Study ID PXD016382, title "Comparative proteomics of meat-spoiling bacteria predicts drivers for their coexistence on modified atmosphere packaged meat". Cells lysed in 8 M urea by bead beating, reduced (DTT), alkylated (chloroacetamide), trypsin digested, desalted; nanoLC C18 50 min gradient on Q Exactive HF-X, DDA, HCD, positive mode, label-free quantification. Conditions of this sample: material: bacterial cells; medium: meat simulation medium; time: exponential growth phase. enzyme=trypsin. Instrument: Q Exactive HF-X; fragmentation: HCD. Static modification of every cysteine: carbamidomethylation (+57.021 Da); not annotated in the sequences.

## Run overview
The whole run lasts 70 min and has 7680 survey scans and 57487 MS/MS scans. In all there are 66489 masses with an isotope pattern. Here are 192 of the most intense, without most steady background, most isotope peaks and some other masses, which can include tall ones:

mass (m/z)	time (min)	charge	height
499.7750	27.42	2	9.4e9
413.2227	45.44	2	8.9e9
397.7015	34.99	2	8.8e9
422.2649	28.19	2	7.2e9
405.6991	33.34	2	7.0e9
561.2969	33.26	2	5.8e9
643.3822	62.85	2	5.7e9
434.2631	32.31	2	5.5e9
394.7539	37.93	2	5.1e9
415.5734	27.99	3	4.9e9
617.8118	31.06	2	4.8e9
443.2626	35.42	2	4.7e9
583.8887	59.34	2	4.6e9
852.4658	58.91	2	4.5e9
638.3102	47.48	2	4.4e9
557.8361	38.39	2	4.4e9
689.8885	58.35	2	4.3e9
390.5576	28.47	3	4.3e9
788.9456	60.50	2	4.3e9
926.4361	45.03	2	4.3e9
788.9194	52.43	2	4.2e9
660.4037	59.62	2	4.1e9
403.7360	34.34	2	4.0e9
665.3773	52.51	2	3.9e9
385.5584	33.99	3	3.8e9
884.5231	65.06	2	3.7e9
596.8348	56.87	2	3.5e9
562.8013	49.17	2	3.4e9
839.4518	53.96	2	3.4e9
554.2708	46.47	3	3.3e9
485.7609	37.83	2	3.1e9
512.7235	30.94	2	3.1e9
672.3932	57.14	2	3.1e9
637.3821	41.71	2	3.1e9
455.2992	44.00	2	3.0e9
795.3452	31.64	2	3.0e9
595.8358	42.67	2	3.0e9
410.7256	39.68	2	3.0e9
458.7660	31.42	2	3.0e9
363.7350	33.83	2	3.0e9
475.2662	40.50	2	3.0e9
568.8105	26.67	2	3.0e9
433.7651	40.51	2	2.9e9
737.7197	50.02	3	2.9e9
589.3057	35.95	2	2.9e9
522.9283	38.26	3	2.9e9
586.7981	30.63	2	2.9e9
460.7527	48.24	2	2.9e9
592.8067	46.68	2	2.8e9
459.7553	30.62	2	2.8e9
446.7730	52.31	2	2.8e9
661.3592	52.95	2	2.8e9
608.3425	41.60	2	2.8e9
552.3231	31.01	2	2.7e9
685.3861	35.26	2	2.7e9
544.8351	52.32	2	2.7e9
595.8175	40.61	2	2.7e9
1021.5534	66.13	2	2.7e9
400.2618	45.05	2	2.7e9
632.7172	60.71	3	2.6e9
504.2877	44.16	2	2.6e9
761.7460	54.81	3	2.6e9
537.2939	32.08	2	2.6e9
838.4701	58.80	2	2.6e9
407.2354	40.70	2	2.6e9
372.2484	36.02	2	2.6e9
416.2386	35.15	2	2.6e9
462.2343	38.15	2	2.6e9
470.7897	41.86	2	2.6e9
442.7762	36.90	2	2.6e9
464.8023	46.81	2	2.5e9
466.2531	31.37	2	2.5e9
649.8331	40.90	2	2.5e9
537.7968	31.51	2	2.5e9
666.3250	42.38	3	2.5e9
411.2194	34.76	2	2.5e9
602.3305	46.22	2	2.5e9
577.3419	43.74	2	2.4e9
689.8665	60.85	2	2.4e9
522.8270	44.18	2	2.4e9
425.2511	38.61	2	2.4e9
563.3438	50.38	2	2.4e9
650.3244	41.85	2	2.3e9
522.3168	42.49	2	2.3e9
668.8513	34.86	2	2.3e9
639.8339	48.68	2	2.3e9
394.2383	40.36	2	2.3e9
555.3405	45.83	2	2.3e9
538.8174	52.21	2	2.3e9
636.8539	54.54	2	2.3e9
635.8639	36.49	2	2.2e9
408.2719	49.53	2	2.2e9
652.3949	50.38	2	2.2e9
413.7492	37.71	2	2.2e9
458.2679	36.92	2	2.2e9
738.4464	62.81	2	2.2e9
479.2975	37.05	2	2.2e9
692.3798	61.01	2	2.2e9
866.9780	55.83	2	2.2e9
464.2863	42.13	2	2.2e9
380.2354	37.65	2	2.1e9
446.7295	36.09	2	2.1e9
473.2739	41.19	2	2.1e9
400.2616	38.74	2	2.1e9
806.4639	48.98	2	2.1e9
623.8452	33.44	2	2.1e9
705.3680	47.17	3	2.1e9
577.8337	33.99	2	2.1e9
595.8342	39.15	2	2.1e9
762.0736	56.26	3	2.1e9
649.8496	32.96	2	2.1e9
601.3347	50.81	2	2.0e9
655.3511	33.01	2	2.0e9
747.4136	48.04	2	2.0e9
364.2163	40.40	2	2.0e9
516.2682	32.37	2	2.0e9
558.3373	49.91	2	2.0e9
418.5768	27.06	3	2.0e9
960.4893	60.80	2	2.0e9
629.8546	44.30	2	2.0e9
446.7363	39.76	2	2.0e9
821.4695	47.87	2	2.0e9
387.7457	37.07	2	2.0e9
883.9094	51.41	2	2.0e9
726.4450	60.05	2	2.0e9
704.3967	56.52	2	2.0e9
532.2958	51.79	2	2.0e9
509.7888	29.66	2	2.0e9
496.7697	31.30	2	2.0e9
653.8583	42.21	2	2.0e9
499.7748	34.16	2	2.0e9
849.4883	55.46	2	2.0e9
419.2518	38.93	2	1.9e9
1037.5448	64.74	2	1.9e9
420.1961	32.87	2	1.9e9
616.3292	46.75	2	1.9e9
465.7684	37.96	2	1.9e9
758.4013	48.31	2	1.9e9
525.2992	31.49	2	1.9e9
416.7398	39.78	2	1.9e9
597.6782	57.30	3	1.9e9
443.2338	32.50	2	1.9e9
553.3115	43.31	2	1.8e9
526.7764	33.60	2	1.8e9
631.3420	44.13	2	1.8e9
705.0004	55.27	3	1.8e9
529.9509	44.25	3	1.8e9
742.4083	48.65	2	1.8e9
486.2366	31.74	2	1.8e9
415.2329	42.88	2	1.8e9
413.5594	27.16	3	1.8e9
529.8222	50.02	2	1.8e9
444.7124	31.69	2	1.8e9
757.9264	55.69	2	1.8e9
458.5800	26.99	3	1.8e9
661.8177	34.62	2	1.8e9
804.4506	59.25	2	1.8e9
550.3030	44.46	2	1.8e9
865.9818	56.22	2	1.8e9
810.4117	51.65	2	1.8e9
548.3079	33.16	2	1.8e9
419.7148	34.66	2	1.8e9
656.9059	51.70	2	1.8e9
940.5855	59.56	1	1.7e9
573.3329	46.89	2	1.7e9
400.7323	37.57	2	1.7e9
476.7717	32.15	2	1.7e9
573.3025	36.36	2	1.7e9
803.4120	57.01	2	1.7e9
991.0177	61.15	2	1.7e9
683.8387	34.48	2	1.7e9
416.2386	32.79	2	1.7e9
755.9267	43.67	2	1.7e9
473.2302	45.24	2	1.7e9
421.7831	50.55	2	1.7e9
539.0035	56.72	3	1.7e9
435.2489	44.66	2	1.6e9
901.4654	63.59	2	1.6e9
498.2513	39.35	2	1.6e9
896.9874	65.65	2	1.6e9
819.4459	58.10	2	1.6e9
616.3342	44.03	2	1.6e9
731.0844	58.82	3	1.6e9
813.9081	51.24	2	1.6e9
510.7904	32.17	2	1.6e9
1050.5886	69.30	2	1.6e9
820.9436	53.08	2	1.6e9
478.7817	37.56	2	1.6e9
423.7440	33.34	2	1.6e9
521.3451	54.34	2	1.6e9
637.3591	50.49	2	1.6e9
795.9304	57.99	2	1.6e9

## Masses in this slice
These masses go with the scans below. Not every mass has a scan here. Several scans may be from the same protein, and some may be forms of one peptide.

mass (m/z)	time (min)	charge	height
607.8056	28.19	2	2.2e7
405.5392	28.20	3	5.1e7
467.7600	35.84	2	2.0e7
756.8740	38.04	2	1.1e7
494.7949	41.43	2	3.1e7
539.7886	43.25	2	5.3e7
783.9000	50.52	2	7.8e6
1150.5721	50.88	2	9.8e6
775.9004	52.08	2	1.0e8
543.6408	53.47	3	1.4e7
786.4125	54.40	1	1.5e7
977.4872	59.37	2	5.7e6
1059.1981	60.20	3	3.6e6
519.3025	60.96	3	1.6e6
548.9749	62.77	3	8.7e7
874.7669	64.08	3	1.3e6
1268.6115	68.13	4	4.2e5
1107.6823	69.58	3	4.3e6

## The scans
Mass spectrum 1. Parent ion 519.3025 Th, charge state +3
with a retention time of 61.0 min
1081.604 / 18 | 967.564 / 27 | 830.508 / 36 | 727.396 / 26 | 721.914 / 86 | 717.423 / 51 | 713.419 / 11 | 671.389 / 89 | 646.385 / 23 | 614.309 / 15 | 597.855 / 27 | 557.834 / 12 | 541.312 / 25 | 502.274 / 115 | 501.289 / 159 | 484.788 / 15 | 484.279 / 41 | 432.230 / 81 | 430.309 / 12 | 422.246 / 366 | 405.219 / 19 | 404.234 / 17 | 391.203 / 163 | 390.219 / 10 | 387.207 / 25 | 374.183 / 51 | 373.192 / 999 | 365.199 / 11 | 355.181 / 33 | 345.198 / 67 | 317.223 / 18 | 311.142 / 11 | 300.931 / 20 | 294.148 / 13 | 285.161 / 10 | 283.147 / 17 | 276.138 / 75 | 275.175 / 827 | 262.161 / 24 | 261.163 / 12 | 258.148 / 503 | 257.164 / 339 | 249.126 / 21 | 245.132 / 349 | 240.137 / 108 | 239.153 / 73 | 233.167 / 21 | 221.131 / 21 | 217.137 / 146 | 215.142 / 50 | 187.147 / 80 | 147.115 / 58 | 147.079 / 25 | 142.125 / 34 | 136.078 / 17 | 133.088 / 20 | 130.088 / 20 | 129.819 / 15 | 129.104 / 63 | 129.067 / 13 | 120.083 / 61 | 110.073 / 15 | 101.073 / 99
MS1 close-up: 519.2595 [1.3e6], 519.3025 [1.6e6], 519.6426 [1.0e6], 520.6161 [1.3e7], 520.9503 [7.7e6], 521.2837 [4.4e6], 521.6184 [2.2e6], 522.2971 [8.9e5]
Peptide matches:
1. ITFLNHLASELGLK | 90%
Matched peaks: 110.073 [H immonium], 120.083 [F immonium], 129.104 [y1-H2O+], 130.088 [y1-NH3+], 147.115 [y1+], 187.147 [a2+], 215.142 [b2+], 317.223 [y3+], 430.309 [y4+], 541.312 [y10++], 597.855 [y11++], 646.385 [y6+], 671.389 [y12++], 717.423 [y7+], 721.914 [y13++], 830.508 [y8+], 967.564 [y9+], 1081.604 [y10+]

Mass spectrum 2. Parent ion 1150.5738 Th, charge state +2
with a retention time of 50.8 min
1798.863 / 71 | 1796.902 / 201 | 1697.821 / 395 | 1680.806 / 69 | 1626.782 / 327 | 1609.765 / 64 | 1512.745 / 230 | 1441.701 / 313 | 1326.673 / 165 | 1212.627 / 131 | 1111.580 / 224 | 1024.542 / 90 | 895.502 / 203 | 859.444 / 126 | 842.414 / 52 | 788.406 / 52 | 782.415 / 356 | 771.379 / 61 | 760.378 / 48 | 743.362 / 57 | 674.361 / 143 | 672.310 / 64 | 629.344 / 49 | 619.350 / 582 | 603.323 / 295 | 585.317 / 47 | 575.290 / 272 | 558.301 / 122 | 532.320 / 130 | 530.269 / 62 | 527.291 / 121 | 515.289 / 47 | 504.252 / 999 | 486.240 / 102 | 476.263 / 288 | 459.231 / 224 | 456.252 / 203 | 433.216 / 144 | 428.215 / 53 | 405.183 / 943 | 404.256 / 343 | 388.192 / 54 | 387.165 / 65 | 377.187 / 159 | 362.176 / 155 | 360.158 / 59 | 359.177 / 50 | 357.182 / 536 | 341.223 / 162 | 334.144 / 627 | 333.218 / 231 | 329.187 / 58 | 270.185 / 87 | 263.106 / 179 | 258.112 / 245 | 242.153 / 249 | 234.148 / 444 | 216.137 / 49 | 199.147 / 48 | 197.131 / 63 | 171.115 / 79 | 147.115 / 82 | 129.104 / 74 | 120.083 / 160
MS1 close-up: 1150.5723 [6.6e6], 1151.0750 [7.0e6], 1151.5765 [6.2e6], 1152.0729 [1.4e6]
Peptide matches:
1. FDAAVVANADNTSELYSQAVSK | 99%
Matched peaks: 120.083 [F immonium], 129.104 [y1-H2O+], 147.115 [y1+], 171.115 [int. AV], 199.147 [int. VV], 216.137 [y2-H2O+], 234.148 [y2+], 242.153 [int. AAV], 258.112 [int. DAA], 263.106 [b2+], 270.185 [int. AVV], 333.218 [y3+], 334.144 [b3+], 341.223 [int. AAVV], 357.182 [int. DAAV], 377.187 [a4+], 404.256 [y4+], 405.183 [b4+], 486.240 [b5-H2O+], 504.252 [b5+], 515.289 [y5-NH3+], 532.320 [y5+], 585.317 [b6-H2O+], 603.323 [b6+], 619.350 [y6+], 674.361 [b7+], 771.379 [b8-NH3+], 782.415 [y7+], 788.406 [b8+], 842.414 [b9-NH3+], 859.444 [b9+], 895.502 [y8+], 1024.542 [y9+], 1111.580 [y10+], 1212.627 [y11+], 1326.673 [y12+], 1441.701 [y13+], 1512.745 [y14+], 1609.765 [y15-NH3+], 1626.782 [y15+], 1680.806 [y16-NH3+], 1697.821 [y16+], 1796.902 [y17+]

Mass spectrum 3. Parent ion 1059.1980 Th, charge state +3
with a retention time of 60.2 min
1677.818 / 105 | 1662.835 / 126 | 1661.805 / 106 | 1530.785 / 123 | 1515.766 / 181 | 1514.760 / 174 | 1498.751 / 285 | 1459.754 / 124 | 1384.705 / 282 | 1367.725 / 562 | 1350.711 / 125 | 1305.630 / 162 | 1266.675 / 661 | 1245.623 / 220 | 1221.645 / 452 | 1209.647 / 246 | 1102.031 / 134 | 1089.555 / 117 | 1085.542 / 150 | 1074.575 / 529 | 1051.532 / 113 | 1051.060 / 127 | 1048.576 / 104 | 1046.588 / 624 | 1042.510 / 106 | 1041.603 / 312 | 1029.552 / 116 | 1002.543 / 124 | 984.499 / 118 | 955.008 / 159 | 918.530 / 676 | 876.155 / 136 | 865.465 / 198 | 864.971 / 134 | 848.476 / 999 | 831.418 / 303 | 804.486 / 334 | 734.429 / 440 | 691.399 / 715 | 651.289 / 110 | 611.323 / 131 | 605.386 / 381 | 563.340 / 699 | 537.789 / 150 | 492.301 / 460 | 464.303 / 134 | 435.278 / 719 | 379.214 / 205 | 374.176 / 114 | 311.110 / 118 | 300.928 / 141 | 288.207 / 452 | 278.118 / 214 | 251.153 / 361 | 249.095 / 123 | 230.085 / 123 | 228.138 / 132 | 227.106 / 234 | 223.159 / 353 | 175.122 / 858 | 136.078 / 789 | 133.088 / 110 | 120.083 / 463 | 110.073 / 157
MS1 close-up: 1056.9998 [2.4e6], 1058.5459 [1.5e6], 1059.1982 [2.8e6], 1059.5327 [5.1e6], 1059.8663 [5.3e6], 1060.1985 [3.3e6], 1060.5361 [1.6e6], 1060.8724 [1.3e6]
Peptide matches:
1. HIGAIIENPEFYNYM(ox)TGYQNLQQFLR | 99%
Matched peaks: 110.073 [H immonium], 120.083 [F immonium], 136.078 [Y immonium], 175.122 [y1+], 223.159 [a2+], 227.106 [int. PE], 228.138 [int. NL], 249.095 [int. M(ox)T], 251.153 [b2+], 278.118 [int. YN], 288.207 [y2+], 311.110 [int. YM(ox)], 374.176 [int. PEF], 379.214 [b4+], 435.278 [y3+], 464.303 [a5+], 492.301 [b5+], 537.789 [b10++], 563.340 [y4+], 605.386 [b6+], 611.323 [b11++], 651.289 [int. PEFYN], 691.399 [y5+], 734.429 [b7+], 804.486 [y6+], 831.418 [b14++], 848.476 [b8+], 918.530 [y7+], 1029.552 [y8-NH3+], 1042.510 [y16-H2O++], 1046.588 [y8+], 1074.575 [b10+], 1209.647 [y9+], 1221.645 [b11+], 1266.675 [y10+], 1350.711 [y11-NH3+], 1367.725 [y11+], 1384.705 [b12+], 1498.751 [b13+], 1514.760 [y12+], 1515.766 [y12+ iso1], 1661.805 [b14+], 1677.818 [y13+]

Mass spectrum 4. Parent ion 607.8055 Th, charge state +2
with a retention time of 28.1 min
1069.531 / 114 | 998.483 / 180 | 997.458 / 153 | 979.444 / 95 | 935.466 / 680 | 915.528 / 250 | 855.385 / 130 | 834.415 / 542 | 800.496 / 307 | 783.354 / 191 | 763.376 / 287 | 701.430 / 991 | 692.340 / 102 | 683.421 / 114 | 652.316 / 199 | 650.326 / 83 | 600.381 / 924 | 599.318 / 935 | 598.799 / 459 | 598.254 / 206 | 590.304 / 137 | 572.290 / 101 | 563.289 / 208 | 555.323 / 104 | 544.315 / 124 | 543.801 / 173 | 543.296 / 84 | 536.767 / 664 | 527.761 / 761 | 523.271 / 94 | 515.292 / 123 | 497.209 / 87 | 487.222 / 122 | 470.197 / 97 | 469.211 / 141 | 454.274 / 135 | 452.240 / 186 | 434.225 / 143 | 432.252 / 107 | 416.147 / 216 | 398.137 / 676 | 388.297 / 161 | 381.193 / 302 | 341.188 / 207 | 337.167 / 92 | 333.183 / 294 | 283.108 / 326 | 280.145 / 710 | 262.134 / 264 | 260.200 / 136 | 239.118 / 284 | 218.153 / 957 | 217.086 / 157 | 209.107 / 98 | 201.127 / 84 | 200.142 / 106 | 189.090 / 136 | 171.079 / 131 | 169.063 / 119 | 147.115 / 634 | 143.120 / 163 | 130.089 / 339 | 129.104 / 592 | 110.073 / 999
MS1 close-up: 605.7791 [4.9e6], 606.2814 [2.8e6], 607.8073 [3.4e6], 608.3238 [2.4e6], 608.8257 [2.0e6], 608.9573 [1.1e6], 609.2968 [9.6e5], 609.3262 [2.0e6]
Peptide matches:
1. AAHTAAEMVDAK | 99%
Matched peaks: 110.073 [H immonium], 129.104 [y1-H2O+], 130.089 [y1-NH3+], 147.115 [y1+], 200.142 [y2-H2O+], 201.127 [y2-NH3+], 209.107 [int. AH], 218.153 [y2+], 239.118 [int. HT], 262.134 [b3-H2O+], 280.145 [b3+], 333.183 [y3+], 381.193 [b4+], 432.252 [y4+], 434.225 [b5-H2O+], 523.271 [b6+], 527.761 [y10-H2O++], 536.767 [y10++], 563.289 [y5+], 572.290 [y11++], 598.799 [precursor-H2O++], 652.316 [b7+], 692.340 [y6+], 763.376 [y7+], 783.354 [b8+], 834.415 [y8+], 935.466 [y9+], 979.444 [b10-H2O+], 997.458 [b10+]
Likely interfering peptide: EGNDVTPDKLK, 2+, precursor 608.32. Ions: 260.200 [y2+], 388.297 [y3+], 416.147 [b4+], 600.381 [y5+], 701.430 [y6+], 800.496 [y7+], 915.528 [y8+], 1069.531 [b10+]

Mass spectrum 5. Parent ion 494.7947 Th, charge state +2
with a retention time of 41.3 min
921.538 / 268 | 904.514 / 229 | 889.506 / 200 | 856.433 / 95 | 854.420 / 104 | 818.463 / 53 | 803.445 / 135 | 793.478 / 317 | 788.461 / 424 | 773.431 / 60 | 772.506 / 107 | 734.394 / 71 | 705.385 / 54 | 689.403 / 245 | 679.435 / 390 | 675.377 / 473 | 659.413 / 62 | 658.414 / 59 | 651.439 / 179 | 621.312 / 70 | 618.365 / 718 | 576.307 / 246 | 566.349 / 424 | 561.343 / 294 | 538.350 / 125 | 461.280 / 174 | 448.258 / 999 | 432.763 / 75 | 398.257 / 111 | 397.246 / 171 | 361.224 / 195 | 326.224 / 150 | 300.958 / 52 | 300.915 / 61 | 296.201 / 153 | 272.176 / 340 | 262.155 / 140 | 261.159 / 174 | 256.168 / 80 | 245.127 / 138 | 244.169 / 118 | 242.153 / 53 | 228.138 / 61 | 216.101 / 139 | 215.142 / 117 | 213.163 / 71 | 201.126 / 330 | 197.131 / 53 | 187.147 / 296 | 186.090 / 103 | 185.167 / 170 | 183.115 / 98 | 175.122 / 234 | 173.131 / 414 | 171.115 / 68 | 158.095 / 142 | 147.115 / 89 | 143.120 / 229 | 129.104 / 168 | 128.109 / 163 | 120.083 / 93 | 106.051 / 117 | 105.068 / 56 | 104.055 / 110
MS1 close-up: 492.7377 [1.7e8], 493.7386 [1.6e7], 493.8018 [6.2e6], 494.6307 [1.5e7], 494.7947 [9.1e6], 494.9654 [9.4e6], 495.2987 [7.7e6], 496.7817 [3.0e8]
Peptide matches:
1. VTIVDSLNK | 99%
Matched peaks: 129.104 [y1-H2O+], 147.115 [y1+], 173.131 [a2+], 183.115 [b2-H2O+], 201.126 [b2+], 261.159 [y2+], 296.201 [b3-H2O+], 461.280 [y4+], 576.307 [y5+], 675.377 [y6+], 788.461 [y7+], 889.506 [y8+]

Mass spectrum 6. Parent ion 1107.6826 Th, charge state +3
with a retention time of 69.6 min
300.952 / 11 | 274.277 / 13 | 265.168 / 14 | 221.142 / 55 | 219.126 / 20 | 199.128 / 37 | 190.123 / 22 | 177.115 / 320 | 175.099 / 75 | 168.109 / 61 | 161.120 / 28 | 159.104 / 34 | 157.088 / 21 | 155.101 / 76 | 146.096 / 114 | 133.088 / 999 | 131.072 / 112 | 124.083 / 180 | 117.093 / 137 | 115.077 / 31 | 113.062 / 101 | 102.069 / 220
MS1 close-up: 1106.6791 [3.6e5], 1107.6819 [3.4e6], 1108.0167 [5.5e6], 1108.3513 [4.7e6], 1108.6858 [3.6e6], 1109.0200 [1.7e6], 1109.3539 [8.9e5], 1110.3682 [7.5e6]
Peptide matches: not identified

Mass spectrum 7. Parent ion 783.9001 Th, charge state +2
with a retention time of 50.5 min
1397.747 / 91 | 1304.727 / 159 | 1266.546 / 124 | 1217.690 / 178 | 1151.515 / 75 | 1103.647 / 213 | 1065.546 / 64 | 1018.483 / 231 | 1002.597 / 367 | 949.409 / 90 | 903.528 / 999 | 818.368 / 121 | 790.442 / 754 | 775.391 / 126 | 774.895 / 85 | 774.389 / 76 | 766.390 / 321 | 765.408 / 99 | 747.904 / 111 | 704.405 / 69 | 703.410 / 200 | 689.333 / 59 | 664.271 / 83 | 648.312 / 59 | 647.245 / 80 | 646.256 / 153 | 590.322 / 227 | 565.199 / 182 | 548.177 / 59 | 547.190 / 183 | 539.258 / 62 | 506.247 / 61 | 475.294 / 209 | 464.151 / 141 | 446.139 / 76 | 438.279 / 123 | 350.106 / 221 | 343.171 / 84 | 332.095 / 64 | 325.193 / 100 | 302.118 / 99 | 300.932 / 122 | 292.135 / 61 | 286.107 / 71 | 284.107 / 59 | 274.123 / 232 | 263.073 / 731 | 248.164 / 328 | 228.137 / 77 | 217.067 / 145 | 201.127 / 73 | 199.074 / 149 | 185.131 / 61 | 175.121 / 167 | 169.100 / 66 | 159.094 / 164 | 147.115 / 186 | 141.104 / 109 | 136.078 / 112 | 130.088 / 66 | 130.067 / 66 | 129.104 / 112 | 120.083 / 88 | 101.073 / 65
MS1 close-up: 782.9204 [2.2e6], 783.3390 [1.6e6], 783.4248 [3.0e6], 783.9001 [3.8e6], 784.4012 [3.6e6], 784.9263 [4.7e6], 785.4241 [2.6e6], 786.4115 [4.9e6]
Peptide matches:
1. M(ox)DSNTVLSLDNITK | 99%
Matched peaks: 129.104 [y1-H2O+], 130.088 [y1-NH3+], 147.115 [y1+], 199.074 [b2-CH4SO+], 201.127 [int. TV], 228.137 [int. NI], 248.164 [y2+], 263.073 [b2+], 286.107 [b3-CH4SO+], 332.095 [b3-H2O+], 350.106 [b3+], 446.139 [b4-H2O+], 464.151 [b4+], 475.294 [y4+], 547.190 [b5-H2O+], 548.177 [b5-NH3+], 565.199 [b5+], 590.322 [y5+], 646.256 [b6-H2O+], 647.245 [b6-NH3+], 664.271 [b6+], 703.410 [y6+], 774.895 [precursor-H2O++], 775.391 [precursor-NH3++], 790.442 [y7+], 903.528 [y8+], 1002.597 [y9+], 1103.647 [y10+], 1217.690 [y11+], 1304.727 [y12+]

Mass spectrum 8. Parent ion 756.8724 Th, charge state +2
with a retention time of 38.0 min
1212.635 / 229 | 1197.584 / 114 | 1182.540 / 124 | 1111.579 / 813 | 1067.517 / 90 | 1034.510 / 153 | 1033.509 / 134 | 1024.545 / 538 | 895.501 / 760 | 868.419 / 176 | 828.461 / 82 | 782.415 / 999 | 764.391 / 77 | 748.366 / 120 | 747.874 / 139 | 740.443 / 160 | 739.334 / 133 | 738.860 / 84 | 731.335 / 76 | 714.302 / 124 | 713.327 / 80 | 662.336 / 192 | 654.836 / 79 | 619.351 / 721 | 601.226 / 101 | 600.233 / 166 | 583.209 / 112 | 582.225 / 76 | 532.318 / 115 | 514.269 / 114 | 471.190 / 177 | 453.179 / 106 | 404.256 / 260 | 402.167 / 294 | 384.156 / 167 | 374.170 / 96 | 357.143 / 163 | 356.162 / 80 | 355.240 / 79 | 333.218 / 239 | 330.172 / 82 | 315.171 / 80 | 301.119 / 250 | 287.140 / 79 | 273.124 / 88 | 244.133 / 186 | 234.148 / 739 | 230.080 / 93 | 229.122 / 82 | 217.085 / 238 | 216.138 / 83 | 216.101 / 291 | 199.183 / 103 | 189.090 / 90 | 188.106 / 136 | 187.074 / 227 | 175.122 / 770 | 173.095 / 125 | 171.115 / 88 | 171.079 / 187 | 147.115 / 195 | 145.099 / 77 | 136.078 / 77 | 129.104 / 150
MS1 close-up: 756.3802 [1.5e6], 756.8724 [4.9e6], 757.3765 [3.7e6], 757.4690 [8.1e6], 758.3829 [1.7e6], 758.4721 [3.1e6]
Against scan 2, this peptide measures about 787.40 Da lighter. Shared peaks include scan 2's y4+, y5+, y6+, y7+, y8+, y9+, y10+ and y11+.
Peptide matches:
1. ADNTSELYSQAVSK | 99%
Matched peaks: 129.104 [y1-H2O+], 136.078 [Y immonium], 147.115 [y1+], 171.079 [int. TS-H2O], 171.115 [int. AV], 187.074 [b2+], 188.106 [int. NT-CO], 189.090 [int. TS], 216.101 [int. NT], 216.138 [y2-H2O+], 217.085 [int. SE], 230.080 [int. DN], 234.148 [y2+], 273.124 [a3+], 287.140 [int. SQA], 301.119 [b3+], 330.172 [int. SEL], 333.218 [y3+], 374.170 [a4+], 384.156 [b4-H2O+], 402.167 [b4+], 404.256 [y4+], 471.190 [b5-H2O+], 532.318 [y5+], 600.233 [b6-H2O+], 619.351 [y6+], 654.836 [y12-H2O++], 713.327 [b7-H2O+], 714.302 [b7-NH3+], 731.335 [b7+], 747.874 [precursor-H2O++], 748.366 [precursor-NH3++], 782.415 [y7+], 895.501 [y8+], 1024.545 [y9+], 1111.579 [y10+], 1212.635 [y11+]

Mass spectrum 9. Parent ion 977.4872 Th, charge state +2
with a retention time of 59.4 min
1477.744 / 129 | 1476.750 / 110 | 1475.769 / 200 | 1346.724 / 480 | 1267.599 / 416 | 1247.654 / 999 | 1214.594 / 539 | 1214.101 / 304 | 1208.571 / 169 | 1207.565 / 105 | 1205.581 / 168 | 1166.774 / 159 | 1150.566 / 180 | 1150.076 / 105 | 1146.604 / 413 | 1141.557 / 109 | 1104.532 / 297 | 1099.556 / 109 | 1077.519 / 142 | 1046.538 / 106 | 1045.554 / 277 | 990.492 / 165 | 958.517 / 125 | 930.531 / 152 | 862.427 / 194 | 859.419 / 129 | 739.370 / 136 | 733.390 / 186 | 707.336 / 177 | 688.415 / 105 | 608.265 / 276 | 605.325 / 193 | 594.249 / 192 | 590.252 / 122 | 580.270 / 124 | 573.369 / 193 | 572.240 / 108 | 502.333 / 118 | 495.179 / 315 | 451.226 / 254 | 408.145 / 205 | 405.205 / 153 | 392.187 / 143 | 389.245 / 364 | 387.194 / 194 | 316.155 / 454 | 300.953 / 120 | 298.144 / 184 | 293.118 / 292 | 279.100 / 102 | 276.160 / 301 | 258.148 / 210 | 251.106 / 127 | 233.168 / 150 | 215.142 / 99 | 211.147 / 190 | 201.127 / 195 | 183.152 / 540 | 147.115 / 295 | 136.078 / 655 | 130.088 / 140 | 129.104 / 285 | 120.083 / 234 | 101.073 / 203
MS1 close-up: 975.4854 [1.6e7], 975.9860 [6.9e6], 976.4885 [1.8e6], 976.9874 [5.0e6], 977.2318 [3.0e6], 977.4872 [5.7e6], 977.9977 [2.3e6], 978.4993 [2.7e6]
Peptide matches:
1. LSDYEVTTDELDAIIEK | 90%
Matched peaks: 129.104 [y1-H2O+], 130.088 [y1-NH3+], 136.078 [Y immonium], 147.115 [y1+], 201.127 [b2+], 251.106 [int. DY-CO], 258.148 [y2-H2O+], 276.160 [y2+], 279.100 [int. DY], 293.118 [int. YE], 298.144 [b3-H2O+], 316.155 [b3+], 389.245 [y3+], 392.187 [int. YEV], 408.145 [int. DYE], 495.179 [int. SDYE], 502.333 [y4+], 573.369 [y5+], 580.270 [a5+], 590.252 [b5-H2O+], 608.265 [b5+], 707.336 [b6+], 930.531 [y8+], 1045.554 [y9+], 1146.604 [y10+], 1247.654 [y11+], 1346.724 [y12+], 1475.769 [y13+]

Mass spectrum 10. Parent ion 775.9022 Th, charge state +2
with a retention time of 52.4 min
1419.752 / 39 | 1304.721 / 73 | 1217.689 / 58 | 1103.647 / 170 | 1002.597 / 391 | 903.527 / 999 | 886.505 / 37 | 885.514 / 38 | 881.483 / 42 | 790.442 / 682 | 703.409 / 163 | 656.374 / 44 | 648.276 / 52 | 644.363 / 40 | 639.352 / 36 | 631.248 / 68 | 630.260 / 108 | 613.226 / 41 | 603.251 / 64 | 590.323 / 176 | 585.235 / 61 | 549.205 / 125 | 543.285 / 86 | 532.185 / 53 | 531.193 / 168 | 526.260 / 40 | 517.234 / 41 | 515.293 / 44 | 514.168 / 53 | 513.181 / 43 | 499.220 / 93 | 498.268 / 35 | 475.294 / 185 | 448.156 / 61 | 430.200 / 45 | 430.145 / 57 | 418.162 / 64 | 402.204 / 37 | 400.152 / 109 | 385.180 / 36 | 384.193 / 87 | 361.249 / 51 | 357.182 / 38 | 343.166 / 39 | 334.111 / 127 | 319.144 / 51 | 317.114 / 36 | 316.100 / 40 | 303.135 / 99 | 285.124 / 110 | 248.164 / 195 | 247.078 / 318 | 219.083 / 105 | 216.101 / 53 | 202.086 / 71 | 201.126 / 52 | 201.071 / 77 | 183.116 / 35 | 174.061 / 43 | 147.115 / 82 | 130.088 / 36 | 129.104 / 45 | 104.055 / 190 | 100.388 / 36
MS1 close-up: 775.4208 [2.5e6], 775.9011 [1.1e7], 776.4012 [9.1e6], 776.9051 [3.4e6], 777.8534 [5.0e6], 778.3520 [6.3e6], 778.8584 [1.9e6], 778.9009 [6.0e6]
Against scan 7, the neutral mass is about 16.00 Da lighter. Shared peaks include that scan's y5+, y6+, y7+, y8+, y9+, y10+, y11+ and y12+. Moved by the same mass: scan 7's b2+ to 247.078, b3+ to 334.111, b4+ to 448.156, b5+ to 549.205, b6+ to 648.276.
Peptide matches:
1. MDSNTVLSLDNITK | 99%
Matched peaks: 104.055 [M immonium], 129.104 [y1-H2O+], 130.088 [y1-NH3+], 147.115 [y1+], 183.116 [int. TV-H2O], 201.126 [int. TV], 202.086 [int. SN], 216.101 [int. NT], 219.083 [a2+], 247.078 [b2+], 248.164 [y2+], 285.124 [int. SNT-H2O], 303.135 [int. SNT], 316.100 [b3-H2O+], 317.114 [int. DSN], 334.111 [b3+], 343.166 [int. LDN], 361.249 [y3+], 402.204 [int. SNTV], 418.162 [int. DSNT], 430.145 [b4-H2O+], 430.200 [int. SLDN], 448.156 [b4+], 475.294 [y4+], 531.193 [b5-H2O+], 549.205 [b5+], 590.323 [y5+], 630.260 [b6-H2O+], 631.248 [b6-NH3+], 648.276 [b6+], 703.409 [y6+], 790.442 [y7+], 885.514 [y8-H2O+], 886.505 [y8-NH3+], 903.527 [y8+], 1002.597 [y9+], 1103.647 [y10+], 1217.689 [y11+], 1304.721 [y12+], 1419.752 [y13+]

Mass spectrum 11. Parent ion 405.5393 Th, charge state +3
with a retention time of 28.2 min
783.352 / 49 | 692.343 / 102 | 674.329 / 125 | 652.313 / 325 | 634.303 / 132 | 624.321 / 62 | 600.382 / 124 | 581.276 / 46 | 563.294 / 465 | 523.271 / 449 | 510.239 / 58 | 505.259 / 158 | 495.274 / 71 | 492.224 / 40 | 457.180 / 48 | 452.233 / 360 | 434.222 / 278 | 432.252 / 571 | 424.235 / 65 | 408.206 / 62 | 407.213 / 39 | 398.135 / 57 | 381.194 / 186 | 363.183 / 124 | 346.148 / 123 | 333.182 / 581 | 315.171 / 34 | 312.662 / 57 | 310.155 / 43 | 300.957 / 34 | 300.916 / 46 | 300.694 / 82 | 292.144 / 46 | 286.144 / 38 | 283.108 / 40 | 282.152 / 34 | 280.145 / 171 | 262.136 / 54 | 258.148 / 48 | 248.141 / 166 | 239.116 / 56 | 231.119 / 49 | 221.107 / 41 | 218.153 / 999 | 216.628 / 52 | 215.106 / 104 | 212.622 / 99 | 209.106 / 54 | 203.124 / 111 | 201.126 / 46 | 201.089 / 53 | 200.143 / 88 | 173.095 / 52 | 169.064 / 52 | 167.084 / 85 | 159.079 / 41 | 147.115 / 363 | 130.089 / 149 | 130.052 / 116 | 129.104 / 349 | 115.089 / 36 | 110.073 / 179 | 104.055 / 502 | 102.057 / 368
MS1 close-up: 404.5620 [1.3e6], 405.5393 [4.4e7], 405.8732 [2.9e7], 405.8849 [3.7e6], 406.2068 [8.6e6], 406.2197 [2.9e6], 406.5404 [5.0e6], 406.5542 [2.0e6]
The same neutral mass as scan 4, at another charge and at about the same time. The peaks in common include scan 4's b7+, b8+, y1+, y2+, y3+, y4+, y5+ and y6+.
Peptide matches:
1. AAHTAAEMVDAK | 99%
Matched peaks: 102.057 [E immonium], 104.055 [M immonium], 110.073 [H immonium], 115.089 [a2+], 129.104 [y1-H2O+], 130.089 [y1-NH3+], 147.115 [y1+], 173.095 [int. TA], 200.143 [y2-H2O+], 201.089 [int. AE], 201.126 [y2-NH3+], 203.124 [int. MV-CO], 209.106 [int. AH], 215.106 [int. VD], 216.628 [y4++], 218.153 [y2+], 221.107 [int. HT-H2O], 231.119 [int. MV], 239.116 [int. HT], 262.136 [b6++], 280.145 [b3+], 282.152 [y5++], 286.144 [int. VDA], 292.144 [int. AHT-H2O], 310.155 [int. AHT], 315.171 [y3-H2O+], 333.182 [y3+], 346.148 [int. MVD], 363.183 [b4-H2O+], 381.194 [b4+], 424.235 [a5+], 432.252 [y4+], 434.222 [b5-H2O+], 452.233 [b5+], 495.274 [a6+], 505.259 [b6-H2O+], 523.271 [b6+], 563.294 [y5+], 624.321 [a7+], 634.303 [b7-H2O+], 652.313 [b7+], 674.329 [y6-H2O+], 692.343 [y6+], 783.352 [b8+]

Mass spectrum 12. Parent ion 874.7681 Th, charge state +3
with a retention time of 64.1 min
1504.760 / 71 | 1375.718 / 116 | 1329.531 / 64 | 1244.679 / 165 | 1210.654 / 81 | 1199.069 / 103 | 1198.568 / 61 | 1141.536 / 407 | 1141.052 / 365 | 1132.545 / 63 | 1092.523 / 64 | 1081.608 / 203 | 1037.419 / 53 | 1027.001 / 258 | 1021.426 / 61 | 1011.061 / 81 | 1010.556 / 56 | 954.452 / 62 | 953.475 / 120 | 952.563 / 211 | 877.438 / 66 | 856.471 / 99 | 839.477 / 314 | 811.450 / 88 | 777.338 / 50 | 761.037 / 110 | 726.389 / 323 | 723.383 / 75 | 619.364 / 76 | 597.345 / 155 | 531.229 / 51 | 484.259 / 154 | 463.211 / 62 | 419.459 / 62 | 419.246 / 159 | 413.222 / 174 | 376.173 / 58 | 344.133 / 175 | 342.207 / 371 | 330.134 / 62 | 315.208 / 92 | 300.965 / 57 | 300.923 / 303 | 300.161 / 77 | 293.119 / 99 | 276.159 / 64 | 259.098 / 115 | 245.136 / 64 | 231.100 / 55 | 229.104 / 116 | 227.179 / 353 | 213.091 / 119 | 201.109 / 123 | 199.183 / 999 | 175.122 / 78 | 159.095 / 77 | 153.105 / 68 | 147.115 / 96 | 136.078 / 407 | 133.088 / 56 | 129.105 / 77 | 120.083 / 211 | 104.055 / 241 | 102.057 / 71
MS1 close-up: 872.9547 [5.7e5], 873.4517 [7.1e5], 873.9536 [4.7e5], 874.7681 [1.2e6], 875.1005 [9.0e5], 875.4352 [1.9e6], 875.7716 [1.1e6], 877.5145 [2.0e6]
Peptide matches:
1. LIDPMFGTNEEMYELIELAHEK | 99%
Matched peaks: 102.057 [E immonium], 104.055 [M immonium], 120.083 [F immonium], 129.105 [y1-H2O+], 136.078 [Y immonium], 147.115 [y1+], 199.183 [a2+], 201.109 [int. PM-CO], 213.091 [int. DP], 227.179 [b2+], 229.104 [int. PM], 231.100 [int. EE-CO], 259.098 [int. EE], 276.159 [y2+], 293.119 [int. YE], 342.207 [b3+], 344.133 [int. DPM], 376.173 [int. PMF], 413.222 [y3+], 484.259 [y4+], 597.345 [y5+], 726.389 [y6+], 761.037 [y19+++], 839.477 [y7+], 952.563 [y8+], 1027.001 [y17++], 1081.608 [y9+], 1092.523 [y18++], 1132.545 [y19-NH3++], 1141.052 [y19++], 1198.568 [y20++], 1199.069 [y20++ iso1], 1244.679 [y10+], 1375.718 [y11+], 1504.760 [y12+]

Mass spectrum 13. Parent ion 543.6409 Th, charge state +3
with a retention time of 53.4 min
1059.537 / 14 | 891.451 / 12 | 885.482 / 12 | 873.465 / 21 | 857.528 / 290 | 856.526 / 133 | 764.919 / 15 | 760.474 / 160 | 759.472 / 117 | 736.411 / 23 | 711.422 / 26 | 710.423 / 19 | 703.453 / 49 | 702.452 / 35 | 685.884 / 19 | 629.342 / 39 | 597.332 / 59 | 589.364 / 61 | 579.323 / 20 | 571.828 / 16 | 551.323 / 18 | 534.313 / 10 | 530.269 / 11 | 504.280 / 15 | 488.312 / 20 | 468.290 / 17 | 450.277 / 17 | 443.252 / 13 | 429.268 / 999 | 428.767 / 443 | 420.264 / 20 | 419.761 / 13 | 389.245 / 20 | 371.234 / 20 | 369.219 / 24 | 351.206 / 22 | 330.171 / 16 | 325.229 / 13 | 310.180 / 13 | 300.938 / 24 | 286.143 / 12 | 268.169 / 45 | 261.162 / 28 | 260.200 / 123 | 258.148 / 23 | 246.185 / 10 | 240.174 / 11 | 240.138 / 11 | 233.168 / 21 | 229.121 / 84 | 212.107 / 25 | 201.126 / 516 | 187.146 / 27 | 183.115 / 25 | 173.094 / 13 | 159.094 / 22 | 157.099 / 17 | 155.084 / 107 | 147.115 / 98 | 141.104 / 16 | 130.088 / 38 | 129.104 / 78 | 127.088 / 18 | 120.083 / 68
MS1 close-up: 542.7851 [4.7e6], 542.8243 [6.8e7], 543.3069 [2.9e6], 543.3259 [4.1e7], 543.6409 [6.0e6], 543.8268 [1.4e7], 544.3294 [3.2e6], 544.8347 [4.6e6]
Peptide matches:
1. KENVVGKFVEFFGK as its M+1 isotope | 45%
2. other | 55%
Matched peaks: 120.083 [F immonium], 129.104 [y1-H2O+], 130.088 [y1-NH3+], 147.115 [y1+], 240.138 [b2-H2O+], 258.148 [b2+], 351.206 [y3+], 369.219 [b7-H2O++], 443.252 [b8-NH3++], 579.323 [y10++], 685.884 [y12++], 873.465 [y7+], 885.482 [b8-NH3+]

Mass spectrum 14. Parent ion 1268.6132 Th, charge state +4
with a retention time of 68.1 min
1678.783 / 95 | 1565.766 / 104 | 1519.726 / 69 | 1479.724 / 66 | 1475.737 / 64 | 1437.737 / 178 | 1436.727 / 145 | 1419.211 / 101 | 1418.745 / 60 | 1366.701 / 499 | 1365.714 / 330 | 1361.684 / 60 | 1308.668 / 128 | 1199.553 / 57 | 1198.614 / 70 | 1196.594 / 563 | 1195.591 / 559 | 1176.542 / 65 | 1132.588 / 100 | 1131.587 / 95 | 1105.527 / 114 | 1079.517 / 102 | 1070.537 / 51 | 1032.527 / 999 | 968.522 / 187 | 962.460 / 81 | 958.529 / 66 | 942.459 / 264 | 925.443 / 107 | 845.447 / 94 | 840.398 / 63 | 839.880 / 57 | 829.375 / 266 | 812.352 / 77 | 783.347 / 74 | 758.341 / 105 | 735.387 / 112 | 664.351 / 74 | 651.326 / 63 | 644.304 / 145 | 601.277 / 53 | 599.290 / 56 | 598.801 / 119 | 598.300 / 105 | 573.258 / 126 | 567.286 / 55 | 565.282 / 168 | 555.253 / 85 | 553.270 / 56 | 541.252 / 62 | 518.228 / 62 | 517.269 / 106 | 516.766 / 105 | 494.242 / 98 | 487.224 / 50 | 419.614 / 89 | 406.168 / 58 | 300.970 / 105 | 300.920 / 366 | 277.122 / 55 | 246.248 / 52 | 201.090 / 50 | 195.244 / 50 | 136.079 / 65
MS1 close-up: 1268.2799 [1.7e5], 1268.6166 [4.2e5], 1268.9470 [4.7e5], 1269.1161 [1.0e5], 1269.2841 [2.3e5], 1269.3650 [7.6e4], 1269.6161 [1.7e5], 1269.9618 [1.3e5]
Peptide matches: not identified

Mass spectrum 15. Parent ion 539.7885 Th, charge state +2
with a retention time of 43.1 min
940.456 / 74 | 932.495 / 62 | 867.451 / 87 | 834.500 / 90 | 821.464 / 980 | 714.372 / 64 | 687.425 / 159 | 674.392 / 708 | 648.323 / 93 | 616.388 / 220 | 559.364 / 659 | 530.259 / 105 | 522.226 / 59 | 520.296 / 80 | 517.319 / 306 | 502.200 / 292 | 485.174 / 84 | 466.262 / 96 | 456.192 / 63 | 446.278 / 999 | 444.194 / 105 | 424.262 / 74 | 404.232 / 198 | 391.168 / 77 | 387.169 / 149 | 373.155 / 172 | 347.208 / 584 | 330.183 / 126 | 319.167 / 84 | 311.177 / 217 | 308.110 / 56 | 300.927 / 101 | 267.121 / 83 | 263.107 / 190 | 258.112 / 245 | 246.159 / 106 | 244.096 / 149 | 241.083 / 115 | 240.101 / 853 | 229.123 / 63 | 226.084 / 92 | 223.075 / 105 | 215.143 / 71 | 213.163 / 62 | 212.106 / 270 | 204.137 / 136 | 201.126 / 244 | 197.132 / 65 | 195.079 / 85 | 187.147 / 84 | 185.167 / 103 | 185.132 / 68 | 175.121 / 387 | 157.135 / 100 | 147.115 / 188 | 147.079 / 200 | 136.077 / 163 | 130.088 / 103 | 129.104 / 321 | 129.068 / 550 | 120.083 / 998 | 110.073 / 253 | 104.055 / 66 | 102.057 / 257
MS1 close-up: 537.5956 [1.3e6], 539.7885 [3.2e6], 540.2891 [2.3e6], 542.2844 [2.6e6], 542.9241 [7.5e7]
Peptide matches:
1. EQFDIVTAR | 99%
Matched peaks: 102.057 [a1+], 120.083 [F immonium], 175.121 [y1+], 185.167 [int. IV-CO], 201.126 [int. VT], 213.163 [int. IV], 229.123 [int. DI], 240.101 [b2-H2O+], 241.083 [b2-NH3+], 246.159 [y2+], 258.112 [b2+], 263.107 [int. FD], 330.183 [y3-NH3+], 347.208 [y3+], 387.169 [b3-H2O+], 446.278 [y4+], 466.262 [y8-H2O++], 502.200 [b4-H2O+], 559.364 [y5+], 674.392 [y6+], 821.464 [y7+], 932.495 [y8-NH3+]
Likely interfering peptide: ENFAVIGTAR, 2+, precursor 539.29. Ions: 244.096 [b2+], 391.168 [b3+], 404.232 [y4+], 517.319 [y5+], 616.388 [y6+], 687.425 [y7+], 834.500 [y8+]

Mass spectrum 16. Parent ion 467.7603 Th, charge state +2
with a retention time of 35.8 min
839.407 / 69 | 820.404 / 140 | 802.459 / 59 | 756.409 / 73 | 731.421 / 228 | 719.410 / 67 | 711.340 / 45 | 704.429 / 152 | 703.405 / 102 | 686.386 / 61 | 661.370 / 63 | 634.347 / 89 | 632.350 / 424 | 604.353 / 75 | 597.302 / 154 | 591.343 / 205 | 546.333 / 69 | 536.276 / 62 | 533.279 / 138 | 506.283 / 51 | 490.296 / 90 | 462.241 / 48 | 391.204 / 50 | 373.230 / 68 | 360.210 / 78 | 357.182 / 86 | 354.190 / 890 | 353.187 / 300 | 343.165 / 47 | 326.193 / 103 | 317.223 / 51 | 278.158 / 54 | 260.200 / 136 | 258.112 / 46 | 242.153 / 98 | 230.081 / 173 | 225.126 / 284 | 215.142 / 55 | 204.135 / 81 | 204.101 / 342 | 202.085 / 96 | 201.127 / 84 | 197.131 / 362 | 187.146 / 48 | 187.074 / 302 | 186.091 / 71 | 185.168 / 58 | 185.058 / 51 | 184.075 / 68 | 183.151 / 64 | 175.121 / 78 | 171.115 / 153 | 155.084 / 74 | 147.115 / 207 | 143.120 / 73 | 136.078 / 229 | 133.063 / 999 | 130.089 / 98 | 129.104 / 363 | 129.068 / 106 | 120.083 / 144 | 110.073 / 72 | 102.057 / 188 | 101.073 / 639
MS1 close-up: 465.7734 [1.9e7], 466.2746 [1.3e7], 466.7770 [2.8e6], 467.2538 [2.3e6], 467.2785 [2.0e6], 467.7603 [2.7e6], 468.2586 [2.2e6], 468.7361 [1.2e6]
Peptide matches:
1. KFDAAVVAN | 99%
Matched peaks: 120.083 [F immonium], 133.063 [y1+], 186.091 [y2-H2O+], 187.074 [y2-NH3+], 204.101 [y2+], 242.153 [int. AAV], 258.112 [int. DAA], 357.182 [int. DAAV], 391.204 [b3+], 462.241 [b4+], 533.279 [b5+], 604.353 [a6+], 632.350 [b6+], 731.421 [b7+], 802.459 [b8+]

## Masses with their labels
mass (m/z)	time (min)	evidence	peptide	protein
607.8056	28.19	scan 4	AAHTAAEMVDAK	rsmG
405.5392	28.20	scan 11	AAHTAAEMVDAK	rsmG
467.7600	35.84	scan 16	KFDAAVVAN	rpsT
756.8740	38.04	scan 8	ADNTSELYSQAVSK	rpsT
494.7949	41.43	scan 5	VTIVDSLNK	rsmG
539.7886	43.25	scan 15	EQFDIVTAR	rsmG
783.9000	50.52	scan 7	M(ox)DSNTVLSLDNITK	yhcH
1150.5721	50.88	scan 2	FDAAVVANADNTSELYSQAVSK	rpsT
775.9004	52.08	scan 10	MDSNTVLSLDNITK	yhcH
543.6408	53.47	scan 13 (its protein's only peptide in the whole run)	KENVVGKFVEFFGK as its M+1 isotope (only a guess)	acnA, if the peptide is right (rests on one peptide)
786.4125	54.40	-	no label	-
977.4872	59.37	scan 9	LSDYEVTTDELDAIIEK	yhcH
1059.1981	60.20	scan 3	HIGAIIENPEFYNYM(ox)TGYQNLQQFLR	yhcH
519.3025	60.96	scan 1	ITFLNHLASELGLK	rsmG
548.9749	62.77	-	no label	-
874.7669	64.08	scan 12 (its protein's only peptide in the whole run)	LIDPMFGTNEEMYELIELAHEK	oligo-1,6-glucosidase (A0A1D2LX56) (rests on one peptide)
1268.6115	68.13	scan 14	no label	-
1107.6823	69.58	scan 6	no label	-

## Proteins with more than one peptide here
- Scans 1, 4, 5, 11 and 15: 4 peptides of Ribosomal RNA small subunit methyltransferase G (rsmG, A0A1D2KFJ5). These scans cover residues 96-104, 106-119, 139-147 and 174-185 of its 238 residues.
- Scans 2, 8 and 16: 3 peptides of Small ribosomal subunit protein bS20 (rpsT, A0A1D2LFN6). These scans cover residues 34-56 of its 84 residues.
- Scans 3, 7, 9 and 10: 3 peptides of ABC transporter ATP-binding protein (yhcH, A0A1D2JW17). These scans cover residues 1-14 and 80-122 of its 305 residues.